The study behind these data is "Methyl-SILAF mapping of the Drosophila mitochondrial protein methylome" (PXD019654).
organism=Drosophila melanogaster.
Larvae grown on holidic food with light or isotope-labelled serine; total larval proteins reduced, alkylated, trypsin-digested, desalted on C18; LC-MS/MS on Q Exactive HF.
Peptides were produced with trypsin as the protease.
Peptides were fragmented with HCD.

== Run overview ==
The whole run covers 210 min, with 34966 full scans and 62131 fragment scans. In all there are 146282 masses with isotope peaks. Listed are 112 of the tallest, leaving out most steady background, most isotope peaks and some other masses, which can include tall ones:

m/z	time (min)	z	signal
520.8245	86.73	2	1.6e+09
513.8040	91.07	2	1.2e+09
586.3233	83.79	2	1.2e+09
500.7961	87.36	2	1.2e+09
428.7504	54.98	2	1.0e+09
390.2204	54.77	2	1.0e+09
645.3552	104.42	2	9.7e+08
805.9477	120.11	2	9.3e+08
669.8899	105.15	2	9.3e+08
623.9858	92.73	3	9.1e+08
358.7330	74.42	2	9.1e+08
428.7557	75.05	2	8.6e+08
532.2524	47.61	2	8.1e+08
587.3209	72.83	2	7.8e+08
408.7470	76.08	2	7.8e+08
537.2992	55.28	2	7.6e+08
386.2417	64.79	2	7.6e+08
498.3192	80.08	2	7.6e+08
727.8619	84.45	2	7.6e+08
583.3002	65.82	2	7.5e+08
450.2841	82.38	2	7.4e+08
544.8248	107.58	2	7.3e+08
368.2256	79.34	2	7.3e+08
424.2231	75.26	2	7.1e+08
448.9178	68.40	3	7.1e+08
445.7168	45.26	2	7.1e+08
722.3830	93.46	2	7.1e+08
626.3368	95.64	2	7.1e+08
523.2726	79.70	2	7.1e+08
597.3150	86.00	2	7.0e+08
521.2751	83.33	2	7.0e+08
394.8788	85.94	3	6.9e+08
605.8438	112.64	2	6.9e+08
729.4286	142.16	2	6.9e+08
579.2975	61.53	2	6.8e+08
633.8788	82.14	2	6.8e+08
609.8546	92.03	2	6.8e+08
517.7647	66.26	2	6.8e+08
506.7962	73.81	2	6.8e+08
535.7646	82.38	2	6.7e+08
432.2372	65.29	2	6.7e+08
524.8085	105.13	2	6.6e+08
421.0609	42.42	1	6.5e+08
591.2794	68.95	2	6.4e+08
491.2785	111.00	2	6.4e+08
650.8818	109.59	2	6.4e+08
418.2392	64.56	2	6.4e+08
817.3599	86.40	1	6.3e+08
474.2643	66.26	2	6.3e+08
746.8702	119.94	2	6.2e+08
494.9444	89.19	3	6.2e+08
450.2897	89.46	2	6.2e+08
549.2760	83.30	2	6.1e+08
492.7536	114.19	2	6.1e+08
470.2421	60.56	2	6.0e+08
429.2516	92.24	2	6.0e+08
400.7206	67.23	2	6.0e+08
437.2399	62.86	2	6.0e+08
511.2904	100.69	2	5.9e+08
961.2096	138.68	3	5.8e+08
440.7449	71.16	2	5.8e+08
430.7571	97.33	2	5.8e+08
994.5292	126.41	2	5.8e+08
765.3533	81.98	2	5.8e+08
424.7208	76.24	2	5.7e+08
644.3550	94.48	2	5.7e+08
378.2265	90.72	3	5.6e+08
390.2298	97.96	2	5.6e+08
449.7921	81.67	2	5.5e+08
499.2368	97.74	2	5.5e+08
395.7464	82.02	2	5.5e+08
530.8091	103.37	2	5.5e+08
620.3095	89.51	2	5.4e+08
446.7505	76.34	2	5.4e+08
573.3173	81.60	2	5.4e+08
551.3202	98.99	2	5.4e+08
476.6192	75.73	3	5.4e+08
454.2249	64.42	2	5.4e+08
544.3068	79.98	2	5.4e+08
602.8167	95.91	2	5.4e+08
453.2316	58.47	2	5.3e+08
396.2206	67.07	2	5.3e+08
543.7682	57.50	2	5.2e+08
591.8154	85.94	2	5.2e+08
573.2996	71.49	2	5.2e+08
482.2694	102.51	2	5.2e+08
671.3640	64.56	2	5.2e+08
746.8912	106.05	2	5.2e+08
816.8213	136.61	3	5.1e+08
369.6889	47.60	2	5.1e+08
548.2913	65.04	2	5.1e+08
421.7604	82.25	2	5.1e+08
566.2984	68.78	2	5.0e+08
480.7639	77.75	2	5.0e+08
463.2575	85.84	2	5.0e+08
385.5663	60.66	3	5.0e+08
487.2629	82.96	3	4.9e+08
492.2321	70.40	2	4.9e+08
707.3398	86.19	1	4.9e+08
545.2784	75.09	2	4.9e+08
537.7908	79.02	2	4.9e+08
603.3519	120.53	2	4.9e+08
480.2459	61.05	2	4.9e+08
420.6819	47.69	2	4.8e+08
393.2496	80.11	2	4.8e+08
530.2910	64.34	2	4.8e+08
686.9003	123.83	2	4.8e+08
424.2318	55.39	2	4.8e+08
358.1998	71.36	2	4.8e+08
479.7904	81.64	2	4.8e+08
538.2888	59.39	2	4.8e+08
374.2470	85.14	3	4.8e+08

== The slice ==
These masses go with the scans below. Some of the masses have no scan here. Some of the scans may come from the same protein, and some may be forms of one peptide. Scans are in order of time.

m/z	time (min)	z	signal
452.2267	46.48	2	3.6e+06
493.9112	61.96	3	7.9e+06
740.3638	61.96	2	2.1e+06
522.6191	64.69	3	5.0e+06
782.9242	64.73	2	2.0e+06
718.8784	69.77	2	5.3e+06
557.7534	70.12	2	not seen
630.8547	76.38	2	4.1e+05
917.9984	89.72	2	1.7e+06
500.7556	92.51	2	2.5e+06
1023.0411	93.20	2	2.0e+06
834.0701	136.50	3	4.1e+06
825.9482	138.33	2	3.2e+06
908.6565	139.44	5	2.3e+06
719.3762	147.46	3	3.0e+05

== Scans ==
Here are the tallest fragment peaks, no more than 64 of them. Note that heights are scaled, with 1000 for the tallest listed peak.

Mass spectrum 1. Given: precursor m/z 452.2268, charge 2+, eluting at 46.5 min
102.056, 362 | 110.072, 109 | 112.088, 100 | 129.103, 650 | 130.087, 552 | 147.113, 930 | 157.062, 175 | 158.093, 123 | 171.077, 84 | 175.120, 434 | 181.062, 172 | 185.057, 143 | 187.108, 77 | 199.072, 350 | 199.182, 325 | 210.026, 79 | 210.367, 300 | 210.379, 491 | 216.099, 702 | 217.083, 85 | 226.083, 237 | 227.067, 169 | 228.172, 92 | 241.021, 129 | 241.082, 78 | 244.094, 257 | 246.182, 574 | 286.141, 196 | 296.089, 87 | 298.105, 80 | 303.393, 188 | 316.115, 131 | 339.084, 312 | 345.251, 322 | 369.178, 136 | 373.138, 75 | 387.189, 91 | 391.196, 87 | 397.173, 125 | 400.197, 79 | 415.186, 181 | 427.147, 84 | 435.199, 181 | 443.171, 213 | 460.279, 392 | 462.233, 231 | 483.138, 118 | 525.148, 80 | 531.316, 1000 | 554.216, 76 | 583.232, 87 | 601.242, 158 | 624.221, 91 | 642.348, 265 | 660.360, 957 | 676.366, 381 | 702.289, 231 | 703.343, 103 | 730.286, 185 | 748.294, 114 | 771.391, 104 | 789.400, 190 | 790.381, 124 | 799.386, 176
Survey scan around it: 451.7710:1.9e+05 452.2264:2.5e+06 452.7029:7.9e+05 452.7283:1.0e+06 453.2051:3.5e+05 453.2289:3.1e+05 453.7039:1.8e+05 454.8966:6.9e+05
Assigned peaks: 147.113 y1, 246.182 y2, 345.251 y3, 460.279 y4, 531.316 y5, 660.360 y6, 789.400 y7, 244.094 b2, 373.138 b3, 129.103 y1-H2O, 130.087 y1-NH3, 228.172 y2-H2O, 642.348 y6-H2O, 771.391 y7-H2O, 226.083 b2-H2O, 227.067 b2-NH3, 427.147 b4-NH3, 216.099 a2, 286.141 internal ADV, 298.105 internal EAD-H2O, 316.115 internal EAD, 415.186 internal EADV, 102.056 Imm-E
Best match: NEEADVVK [high]
Protein: Larval cuticle protein 9 (Lcp9, P82384)

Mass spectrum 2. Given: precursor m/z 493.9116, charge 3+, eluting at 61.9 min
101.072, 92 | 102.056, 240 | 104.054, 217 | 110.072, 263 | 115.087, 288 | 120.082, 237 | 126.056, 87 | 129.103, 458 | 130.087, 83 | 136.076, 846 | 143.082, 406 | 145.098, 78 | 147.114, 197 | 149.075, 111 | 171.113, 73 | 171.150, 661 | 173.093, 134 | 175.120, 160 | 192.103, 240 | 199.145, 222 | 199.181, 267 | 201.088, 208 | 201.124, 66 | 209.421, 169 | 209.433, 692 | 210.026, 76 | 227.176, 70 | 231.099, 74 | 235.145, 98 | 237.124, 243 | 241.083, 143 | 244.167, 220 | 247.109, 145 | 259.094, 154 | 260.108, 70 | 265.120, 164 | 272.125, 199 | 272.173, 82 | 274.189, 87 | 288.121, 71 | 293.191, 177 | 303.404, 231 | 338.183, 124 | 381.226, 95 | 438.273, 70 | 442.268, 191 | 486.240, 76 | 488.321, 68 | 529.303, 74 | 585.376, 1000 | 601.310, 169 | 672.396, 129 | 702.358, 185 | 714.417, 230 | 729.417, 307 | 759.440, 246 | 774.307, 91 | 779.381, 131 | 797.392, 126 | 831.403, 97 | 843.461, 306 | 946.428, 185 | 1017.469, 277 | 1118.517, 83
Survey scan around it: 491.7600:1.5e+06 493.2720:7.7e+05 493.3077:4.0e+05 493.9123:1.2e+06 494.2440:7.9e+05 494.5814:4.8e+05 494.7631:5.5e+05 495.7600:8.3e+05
Assigned peaks: 147.114 y1, 244.167 y2, 381.226 y3, 601.310 y5, 702.358 y6, 831.403 y7, 946.428 y8, 1017.469 y9, 1118.517 y10, 199.145 b2, 129.103 y1-H2O, 130.087 y1-NH3, 171.150 a2, 288.121 internal TAD, 102.056 Imm-E, 110.072 Imm-H, 136.076 Imm-Y
Best match: VVYTADETGYHPK [high]
Protein: Larval cuticle protein 9 (Lcp9, P82384)

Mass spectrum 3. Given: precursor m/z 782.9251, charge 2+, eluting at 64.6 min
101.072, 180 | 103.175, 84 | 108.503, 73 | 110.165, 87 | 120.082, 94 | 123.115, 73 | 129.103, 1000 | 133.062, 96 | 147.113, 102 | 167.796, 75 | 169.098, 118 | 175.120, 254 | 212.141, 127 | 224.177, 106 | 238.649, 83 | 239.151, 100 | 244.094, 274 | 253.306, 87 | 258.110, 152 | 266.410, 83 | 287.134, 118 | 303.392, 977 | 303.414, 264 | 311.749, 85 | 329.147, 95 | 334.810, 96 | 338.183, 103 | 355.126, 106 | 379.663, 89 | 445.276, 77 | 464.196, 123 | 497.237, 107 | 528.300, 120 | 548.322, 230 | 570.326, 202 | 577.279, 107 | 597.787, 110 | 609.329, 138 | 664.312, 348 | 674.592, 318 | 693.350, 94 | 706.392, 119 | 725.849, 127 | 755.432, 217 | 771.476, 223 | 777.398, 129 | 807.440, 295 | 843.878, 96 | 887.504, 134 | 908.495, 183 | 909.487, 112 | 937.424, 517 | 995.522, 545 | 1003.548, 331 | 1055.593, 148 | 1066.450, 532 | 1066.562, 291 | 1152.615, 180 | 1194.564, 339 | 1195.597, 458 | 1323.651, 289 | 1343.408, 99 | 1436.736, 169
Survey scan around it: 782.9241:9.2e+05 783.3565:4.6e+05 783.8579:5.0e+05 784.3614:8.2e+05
Assigned peaks: 175.120 y1, 338.183 y2, 548.322 y4, 706.392 y6, 807.440 y7, 908.495 y8, 995.522 y9, 1066.562 y10, 1195.597 y11, 1323.651 y12, 1436.736 y13, 570.326 b5, 224.177 b2-H2O, 329.147 internal QEA, 101.072 Imm-Q
Best match: KLQEASTTSAPIYR [high]
Protein: Uncharacterized protein (Dmel\CG15386, Q9VQ88)
Probable co-eluting peptide: DQQKEC[Carbamidomethyl]LSIC[Carbamidomethyl]ER, charge 2, m/z 783.36; its peaks: 244.094 b2, 464.196 y3, 577.279 y4, 664.312 y5, 777.398 y6, 937.424 y7, 1194.564 y9

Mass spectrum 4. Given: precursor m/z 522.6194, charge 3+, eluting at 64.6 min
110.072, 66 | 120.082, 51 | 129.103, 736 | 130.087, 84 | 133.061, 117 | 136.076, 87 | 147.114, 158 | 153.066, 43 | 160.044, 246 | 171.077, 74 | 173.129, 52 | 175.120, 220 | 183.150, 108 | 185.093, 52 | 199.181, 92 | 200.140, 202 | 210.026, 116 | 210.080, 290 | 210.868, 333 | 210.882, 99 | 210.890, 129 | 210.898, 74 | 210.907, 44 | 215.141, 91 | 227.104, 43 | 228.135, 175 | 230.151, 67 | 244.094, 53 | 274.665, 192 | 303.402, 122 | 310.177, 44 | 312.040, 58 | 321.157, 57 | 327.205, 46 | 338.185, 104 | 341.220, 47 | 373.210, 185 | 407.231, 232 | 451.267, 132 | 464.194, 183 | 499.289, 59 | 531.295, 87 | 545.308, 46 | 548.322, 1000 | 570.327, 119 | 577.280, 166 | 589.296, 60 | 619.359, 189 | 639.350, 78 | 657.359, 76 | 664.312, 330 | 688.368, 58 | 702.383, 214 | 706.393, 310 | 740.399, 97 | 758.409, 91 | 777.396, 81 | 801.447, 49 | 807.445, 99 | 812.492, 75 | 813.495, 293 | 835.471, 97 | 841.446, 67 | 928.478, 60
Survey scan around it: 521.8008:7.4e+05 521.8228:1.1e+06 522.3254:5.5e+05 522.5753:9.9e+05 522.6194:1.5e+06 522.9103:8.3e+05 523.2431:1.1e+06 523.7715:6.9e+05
Assigned peaks: 175.120 y1, 338.185 y2, 451.267 y3, 548.322 y4, 274.665 y4++, 619.359 y5, 706.393 y6, 807.445 y7, 499.289 b4, 570.327 b5, 657.359 b6, 758.409 b7, 321.157 y2-NH3, 531.295 y4-NH3, 589.296 y11-H2O++, 639.350 b6-H2O, 740.399 b7-H2O, 841.446 b8-H2O, 928.478 b9-H2O, 136.076 Imm-Y
Best match: KLQEASTTSAPIYR with an M+1 precursor [high]
Protein: Uncharacterized protein (Dmel\CG15386, Q9VQ88)

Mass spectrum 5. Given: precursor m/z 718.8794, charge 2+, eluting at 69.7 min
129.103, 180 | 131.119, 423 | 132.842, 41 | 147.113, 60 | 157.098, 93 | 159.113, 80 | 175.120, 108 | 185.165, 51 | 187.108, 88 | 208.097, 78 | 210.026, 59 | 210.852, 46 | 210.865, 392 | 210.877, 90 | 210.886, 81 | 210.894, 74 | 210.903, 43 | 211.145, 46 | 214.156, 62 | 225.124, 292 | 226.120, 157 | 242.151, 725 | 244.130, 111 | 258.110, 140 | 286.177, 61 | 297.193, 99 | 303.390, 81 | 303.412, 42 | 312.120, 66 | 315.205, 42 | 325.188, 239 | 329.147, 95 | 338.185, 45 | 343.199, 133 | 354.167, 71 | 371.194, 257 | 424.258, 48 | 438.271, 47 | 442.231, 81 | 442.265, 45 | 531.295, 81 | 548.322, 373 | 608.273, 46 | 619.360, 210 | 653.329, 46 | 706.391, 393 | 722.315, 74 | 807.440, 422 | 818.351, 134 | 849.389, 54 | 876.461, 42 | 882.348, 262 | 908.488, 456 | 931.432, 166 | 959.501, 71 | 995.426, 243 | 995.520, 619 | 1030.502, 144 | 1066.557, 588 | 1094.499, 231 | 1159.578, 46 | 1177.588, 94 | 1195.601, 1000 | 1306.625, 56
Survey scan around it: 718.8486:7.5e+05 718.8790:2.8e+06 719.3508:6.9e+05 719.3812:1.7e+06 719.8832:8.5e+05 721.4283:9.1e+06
Against scan 3, this peptide measures about 128.09 Da lighter. The peaks in common include that scan's y2, y4, y6, y7, y8, y9, y10 and y11. Moved by the same mass: scan 3's b5 to 442.231 (b4 here).
Assigned peaks: 175.120 y1, 338.185 y2, 548.322 y4, 619.360 y5, 706.391 y6, 807.440 y7, 908.488 y8, 995.520 y9, 1066.557 y10, 1195.601 y11, 242.151 b2, 371.194 b3, 442.231 b4, 531.295 y4-NH3, 1177.588 y11-H2O, 1306.625 y12-NH3, 653.329 y12-H2O++, 225.124 b2-NH3, 354.167 b3-NH3, 214.156 a2, 343.199 a3, 211.145 internal PI, 258.110 internal QE, 329.147 internal QEA
Best match: LQEASTTSAPIYR [high]
Protein: Uncharacterized protein (Dmel\CG15386, Q9VQ88)
Probable co-eluting peptide: GVSVVIC[Carbamidomethyl]NGM[Oxidation]QEK, charge 2, m/z 718.85; its peaks: 147.113 y1, 157.098 b2, 244.130 b3, 442.265 b5, 608.273 y5, 722.315 y6, 882.348 y7, 995.426 y8, 1094.499 y9

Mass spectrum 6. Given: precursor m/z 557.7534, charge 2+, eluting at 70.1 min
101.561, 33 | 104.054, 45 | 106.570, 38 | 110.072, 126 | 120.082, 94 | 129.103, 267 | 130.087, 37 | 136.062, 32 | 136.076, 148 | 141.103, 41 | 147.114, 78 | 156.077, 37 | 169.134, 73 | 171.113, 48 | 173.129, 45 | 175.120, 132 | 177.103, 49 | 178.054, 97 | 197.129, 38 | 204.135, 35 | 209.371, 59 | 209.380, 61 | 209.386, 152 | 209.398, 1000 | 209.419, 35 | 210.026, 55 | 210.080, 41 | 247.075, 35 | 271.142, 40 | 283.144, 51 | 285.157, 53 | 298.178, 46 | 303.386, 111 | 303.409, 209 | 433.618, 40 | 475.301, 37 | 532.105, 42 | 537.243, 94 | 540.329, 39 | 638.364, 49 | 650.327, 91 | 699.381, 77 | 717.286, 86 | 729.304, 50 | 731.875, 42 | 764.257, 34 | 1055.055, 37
Assigned peaks: -
Best match: unknown

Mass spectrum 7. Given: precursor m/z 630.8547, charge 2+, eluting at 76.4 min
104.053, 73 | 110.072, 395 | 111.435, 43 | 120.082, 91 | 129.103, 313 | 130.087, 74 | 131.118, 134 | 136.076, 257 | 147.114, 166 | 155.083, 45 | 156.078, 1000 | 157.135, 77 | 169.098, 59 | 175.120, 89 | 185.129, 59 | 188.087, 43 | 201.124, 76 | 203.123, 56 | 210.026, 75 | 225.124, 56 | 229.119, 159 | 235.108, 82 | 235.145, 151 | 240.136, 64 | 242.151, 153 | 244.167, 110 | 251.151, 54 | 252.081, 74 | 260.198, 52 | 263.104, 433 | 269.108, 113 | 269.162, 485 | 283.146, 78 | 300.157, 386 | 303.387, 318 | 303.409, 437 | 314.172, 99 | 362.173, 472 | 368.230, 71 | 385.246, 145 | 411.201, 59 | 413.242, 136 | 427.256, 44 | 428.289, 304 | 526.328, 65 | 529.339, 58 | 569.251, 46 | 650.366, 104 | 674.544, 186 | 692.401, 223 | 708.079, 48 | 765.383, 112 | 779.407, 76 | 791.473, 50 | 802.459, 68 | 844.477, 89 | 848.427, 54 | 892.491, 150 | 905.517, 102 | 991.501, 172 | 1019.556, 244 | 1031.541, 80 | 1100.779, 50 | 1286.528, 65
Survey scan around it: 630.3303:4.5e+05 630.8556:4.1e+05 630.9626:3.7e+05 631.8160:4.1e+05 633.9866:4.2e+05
Assigned peaks: 147.114 y1, 260.198 y2, 428.289 y4, 529.339 y5, 692.401 y6, 791.473 y7, 905.517 y8, 1019.556 y9, 242.151 b2, 129.103 y1-H2O, 130.087 y1-NH3, 225.124 b2-NH3, 136.076 Imm-Y
Best match: IQNNVYTPAIK [high]
Protein: MIP24391p (Dmel\CG8541, Q9VS76)

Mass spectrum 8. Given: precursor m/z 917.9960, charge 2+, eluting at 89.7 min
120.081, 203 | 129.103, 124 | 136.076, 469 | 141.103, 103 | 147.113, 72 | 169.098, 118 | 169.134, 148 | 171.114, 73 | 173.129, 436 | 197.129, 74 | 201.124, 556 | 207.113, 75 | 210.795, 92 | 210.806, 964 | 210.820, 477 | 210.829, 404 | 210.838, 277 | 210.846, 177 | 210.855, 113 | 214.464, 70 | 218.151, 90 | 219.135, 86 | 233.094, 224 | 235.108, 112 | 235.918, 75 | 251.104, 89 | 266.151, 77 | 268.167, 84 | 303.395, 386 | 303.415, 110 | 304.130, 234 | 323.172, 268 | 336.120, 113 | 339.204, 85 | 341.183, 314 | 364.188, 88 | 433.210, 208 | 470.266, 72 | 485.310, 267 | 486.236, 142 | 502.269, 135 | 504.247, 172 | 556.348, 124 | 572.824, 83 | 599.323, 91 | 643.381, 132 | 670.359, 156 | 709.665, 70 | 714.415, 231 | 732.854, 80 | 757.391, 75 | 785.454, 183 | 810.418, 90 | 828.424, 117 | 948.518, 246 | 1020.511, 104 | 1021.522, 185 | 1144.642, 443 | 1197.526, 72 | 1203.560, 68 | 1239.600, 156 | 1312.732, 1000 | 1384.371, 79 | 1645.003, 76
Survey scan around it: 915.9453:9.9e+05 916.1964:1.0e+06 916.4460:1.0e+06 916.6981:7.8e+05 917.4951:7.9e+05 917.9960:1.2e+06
Assigned peaks: 147.113 y1, 218.151 y2, 485.310 y5, 556.348 y6, 643.381 y7, 714.415 y8, 785.454 y9, 948.518 y10, 1144.642 y12, 572.824 y12++, 1312.732 y14, 201.124 b2, 364.188 b3, 129.103 y1-H2O, 433.210 b4-H2O, 504.247 b5-H2O, 173.129 a2, 266.151 internal PAP, 268.167 internal APV, 339.204 internal APAV, 502.269 internal PVYAA, 599.323 internal PAPVYA, 136.076 Imm-Y
Best match: TVYSAPAPVYAASAPAVAK with an M+1 precursor [high]
Protein: MIP24391p (Dmel\CG8541, Q9VS76)

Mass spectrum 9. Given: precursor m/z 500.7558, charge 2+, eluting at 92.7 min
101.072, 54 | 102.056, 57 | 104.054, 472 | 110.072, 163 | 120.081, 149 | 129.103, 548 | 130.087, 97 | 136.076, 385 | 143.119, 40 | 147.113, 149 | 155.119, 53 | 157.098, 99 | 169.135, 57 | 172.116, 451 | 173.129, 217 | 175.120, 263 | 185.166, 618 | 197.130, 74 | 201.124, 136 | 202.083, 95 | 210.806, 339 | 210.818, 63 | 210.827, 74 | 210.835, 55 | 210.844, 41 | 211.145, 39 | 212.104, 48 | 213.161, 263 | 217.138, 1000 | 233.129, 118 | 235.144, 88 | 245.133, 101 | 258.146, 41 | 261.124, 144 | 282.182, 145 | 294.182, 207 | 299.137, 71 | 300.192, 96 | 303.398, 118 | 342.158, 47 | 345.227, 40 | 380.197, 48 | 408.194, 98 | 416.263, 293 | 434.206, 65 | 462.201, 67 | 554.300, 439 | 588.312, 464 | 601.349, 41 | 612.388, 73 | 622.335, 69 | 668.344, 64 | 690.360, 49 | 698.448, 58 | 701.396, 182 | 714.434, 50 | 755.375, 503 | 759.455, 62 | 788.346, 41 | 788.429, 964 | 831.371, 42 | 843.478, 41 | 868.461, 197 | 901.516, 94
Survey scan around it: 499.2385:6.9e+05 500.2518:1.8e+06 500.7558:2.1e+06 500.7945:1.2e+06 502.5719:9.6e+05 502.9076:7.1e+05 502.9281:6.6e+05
Assigned peaks: 147.113 y1, 294.182 y2, 554.300 y4, 668.344 y5, 755.375 y6, 868.461 y7, 245.133 b2, 129.103 y1-H2O, 130.087 y1-NH3, 217.138 a2, 299.137 internal SNP, 408.194 internal PYF, 462.201 internal SNPY, 104.054 Imm-M, 120.081 Imm-F, 136.076 Imm-Y
Best match: MLSNPYFK with an M+1 precursor [high]
Protein: Uncharacterized protein (Dmel\CG15386, Q9VQ88)

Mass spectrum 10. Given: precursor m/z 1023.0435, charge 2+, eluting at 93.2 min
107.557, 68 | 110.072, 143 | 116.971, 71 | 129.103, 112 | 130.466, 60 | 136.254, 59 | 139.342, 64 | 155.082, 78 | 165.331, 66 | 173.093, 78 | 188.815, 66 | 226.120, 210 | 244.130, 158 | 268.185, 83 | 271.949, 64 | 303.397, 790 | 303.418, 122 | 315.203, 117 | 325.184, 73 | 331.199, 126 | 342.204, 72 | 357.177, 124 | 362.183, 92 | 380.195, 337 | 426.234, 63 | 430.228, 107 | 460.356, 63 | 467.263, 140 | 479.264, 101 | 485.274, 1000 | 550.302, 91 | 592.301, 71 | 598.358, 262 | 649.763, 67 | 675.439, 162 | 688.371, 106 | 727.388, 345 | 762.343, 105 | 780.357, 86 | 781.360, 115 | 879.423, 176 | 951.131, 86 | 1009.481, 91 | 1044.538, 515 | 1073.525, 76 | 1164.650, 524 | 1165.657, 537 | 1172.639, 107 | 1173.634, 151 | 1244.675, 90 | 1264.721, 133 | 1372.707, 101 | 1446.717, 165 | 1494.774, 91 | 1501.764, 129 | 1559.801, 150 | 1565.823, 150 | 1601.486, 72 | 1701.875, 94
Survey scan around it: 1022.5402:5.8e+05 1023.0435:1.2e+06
Assigned peaks: -
Best match: unassigned

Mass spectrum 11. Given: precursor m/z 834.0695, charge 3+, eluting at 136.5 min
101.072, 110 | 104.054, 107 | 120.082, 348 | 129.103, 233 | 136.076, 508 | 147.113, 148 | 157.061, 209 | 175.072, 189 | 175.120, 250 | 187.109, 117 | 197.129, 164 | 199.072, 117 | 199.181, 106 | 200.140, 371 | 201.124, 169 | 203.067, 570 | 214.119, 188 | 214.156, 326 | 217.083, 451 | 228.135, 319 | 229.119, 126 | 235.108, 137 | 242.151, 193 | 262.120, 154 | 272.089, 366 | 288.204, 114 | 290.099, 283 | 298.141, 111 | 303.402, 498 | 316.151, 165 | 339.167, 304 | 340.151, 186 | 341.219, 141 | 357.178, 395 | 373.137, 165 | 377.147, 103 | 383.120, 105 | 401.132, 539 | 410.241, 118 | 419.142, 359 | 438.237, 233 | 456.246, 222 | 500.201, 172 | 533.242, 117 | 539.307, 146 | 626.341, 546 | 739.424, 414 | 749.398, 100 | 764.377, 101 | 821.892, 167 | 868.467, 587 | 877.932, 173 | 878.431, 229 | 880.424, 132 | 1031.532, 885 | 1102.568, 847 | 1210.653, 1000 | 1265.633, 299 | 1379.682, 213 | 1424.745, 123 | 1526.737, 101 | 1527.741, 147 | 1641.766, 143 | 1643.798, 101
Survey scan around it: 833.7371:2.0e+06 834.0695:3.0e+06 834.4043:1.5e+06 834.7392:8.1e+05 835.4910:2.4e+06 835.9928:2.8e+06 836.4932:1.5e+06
Assigned peaks: 175.120 y1, 288.204 y2, 539.307 y4, 626.341 y5, 739.424 y6, 868.467 y7, 1031.532 y8, 1102.568 y9, 1265.633 y10, 1379.682 y11, 1526.737 y12, 1641.766 y13, 877.932 y14++, 203.067 b2, 290.099 b3, 419.142 b4, 272.089 b3-H2O, 401.132 b4-H2O, 500.201 b5-H2O, 175.072 a2, 199.072 internal SE-H2O, 200.140 internal NL-CO, 201.124 internal LS, 214.119 internal VN, 217.083 internal SE, 228.135 internal NL, 229.119 internal EV, 235.108 internal YA, 262.120 internal FN, 298.141 internal SEV-H2O, 316.151 internal SEV, 341.219 internal NLL, 377.147 internal DFN, 456.246 internal EVNL, 120.082 Imm-F, 136.076 Imm-Y, 878.431 y14++ isotope, 1527.741 y12 isotope
Best match: SDSEVNLLDFNYAYELSNHIR with an M+1 precursor [high]
Protein: Larval cuticle protein 9 (Lcp9, P82384)

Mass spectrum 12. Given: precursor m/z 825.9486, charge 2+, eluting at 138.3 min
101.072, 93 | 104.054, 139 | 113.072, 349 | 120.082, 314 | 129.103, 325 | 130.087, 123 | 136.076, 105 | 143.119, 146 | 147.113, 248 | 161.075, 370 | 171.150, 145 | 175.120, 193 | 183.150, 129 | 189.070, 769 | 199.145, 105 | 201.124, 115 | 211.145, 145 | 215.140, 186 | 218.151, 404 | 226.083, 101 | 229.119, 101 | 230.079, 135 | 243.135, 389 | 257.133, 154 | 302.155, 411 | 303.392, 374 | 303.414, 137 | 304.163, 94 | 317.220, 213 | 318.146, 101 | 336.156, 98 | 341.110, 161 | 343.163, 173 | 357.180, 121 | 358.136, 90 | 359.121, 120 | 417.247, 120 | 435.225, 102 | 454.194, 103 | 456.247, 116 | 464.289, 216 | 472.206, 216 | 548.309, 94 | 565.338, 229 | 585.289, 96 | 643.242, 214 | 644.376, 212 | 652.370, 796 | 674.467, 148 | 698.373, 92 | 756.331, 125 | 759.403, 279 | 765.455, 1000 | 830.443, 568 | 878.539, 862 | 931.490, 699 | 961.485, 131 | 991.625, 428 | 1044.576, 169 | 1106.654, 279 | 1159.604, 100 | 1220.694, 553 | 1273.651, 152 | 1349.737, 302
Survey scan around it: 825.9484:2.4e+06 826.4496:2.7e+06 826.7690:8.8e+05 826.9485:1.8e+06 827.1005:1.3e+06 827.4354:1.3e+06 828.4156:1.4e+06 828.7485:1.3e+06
Assigned peaks: 147.113 y1, 218.151 y2, 317.220 y3, 464.289 y4, 565.338 y5, 652.370 y6, 765.455 y7, 878.539 y8, 991.625 y9, 1106.654 y10, 1220.694 y11, 1349.737 y12, 189.070 b2, 302.155 b3, 129.103 y1-H2O, 130.087 y1-NH3, 201.124 y2-NH3, 548.309 y5-NH3, 643.242 b6-NH3, 756.331 b7-NH3, 161.075 a2, 215.140 internal LE-CO, 229.119 internal DL, 230.079 internal ND, 243.135 internal LE, 318.146 internal STF-H2O, 336.156 internal STF, 341.110 internal END-H2O, 343.163 internal NDL, 357.180 internal LEN, 359.121 internal END, 435.225 internal STFV, 456.247 internal NDLL, 472.206 internal LEND, 104.054 Imm-M, 120.082 Imm-F
Best match: GMLENDLLLSTFVAK [high]
Protein: Succinate dehydrogenase assembly factor 2-B, mitochondrial (CG12895, A1Z897)

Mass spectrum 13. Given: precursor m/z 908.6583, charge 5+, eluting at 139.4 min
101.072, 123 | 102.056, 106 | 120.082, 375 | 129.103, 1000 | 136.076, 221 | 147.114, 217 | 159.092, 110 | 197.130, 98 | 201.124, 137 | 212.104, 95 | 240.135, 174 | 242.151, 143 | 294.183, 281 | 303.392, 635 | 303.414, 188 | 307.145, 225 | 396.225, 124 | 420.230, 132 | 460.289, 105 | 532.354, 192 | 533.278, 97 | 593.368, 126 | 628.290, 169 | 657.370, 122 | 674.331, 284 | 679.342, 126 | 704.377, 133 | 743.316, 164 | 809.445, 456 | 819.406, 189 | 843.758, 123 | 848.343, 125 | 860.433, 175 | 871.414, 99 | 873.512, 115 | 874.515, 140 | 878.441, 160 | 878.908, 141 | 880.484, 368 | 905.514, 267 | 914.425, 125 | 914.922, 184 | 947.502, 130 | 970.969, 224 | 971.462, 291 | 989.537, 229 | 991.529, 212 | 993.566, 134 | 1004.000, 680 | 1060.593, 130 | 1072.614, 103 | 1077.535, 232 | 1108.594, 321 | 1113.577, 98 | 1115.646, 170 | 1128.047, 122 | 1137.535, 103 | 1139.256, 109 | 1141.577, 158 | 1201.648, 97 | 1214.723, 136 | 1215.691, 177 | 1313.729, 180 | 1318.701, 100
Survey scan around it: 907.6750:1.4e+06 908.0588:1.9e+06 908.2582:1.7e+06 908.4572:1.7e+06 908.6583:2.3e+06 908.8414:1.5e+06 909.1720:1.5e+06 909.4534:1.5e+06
Assigned peaks: -
Best match: no reliable match
Some peaks fit a peptide that may have been co-isolated: AASIALSKYPIVNSSLDLASESLVFK, charge 3, m/z 908.51; its peaks: 147.114 y1, 294.183 y2, 593.368 y5, 809.445 y7, 880.484 y8, 905.514 b9, 993.566 y9, 1108.594 y10, 1115.646 b11

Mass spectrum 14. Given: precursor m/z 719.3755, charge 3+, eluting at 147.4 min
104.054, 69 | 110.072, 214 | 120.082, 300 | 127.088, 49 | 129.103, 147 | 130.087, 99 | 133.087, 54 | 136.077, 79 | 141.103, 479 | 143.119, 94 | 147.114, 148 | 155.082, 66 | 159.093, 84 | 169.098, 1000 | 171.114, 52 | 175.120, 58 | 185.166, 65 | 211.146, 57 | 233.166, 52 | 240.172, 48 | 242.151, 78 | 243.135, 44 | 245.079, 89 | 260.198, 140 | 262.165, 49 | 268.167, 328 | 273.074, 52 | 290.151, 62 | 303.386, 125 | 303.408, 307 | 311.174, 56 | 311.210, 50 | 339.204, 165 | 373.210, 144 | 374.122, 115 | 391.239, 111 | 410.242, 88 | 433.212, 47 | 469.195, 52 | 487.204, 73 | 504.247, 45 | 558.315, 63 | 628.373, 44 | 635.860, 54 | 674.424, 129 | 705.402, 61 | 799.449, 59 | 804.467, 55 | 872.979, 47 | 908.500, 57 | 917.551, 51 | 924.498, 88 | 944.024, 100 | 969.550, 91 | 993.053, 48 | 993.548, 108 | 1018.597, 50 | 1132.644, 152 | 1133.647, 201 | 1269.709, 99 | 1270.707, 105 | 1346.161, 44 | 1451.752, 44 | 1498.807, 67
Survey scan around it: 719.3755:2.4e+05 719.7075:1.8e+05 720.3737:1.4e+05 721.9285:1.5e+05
Assigned peaks: -
Best match: no peptide assigned

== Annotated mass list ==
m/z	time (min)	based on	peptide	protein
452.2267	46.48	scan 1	NEEADVVK	Lcp9
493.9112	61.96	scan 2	VVYTADETGYHPK	Lcp9
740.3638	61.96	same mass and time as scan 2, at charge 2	VVYTADETGYHPK	Lcp9
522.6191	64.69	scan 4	KLQEASTTSAPIYR with an M+1 precursor	Uncharacterized protein (Q9VQ88)
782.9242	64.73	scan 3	KLQEASTTSAPIYR	Uncharacterized protein (Q9VQ88)
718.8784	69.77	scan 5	LQEASTTSAPIYR	Uncharacterized protein (Q9VQ88)
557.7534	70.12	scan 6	unknown	-
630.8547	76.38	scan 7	IQNNVYTPAIK	MIP24391p (Q9VS76)
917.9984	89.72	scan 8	TVYSAPAPVYAASAPAVAK with an M+1 precursor	MIP24391p (Q9VS76)
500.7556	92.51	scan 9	MLSNPYFK with an M+1 precursor	Uncharacterized protein (Q9VQ88)
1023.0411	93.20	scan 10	unknown	-
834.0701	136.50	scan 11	SDSEVNLLDFNYAYELSNHIR with an M+1 precursor	Lcp9
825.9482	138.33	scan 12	GMLENDLLLSTFVAK	CG12895
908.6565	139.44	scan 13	unknown	-
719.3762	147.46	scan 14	unknown	-

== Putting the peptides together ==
- Scans 1, 2 and 11: 3 peptides of Larval cuticle protein 9 (Lcp9, P82384). These scans cover residues 17-45 and 76-88 of its 92 residues.
- Scans 3, 4, 5 and 9: 3 peptides of Uncharacterized protein (Dmel\CG15386, Q9VQ88). These scans cover residues 1-8 and 59-72 of its 77 residues.
- Scans 7 and 8: 2 peptides of MIP24391p (Dmel\CG8541, Q9VS76). These scans cover residues 71-81 and 195-213 of its 275 residues.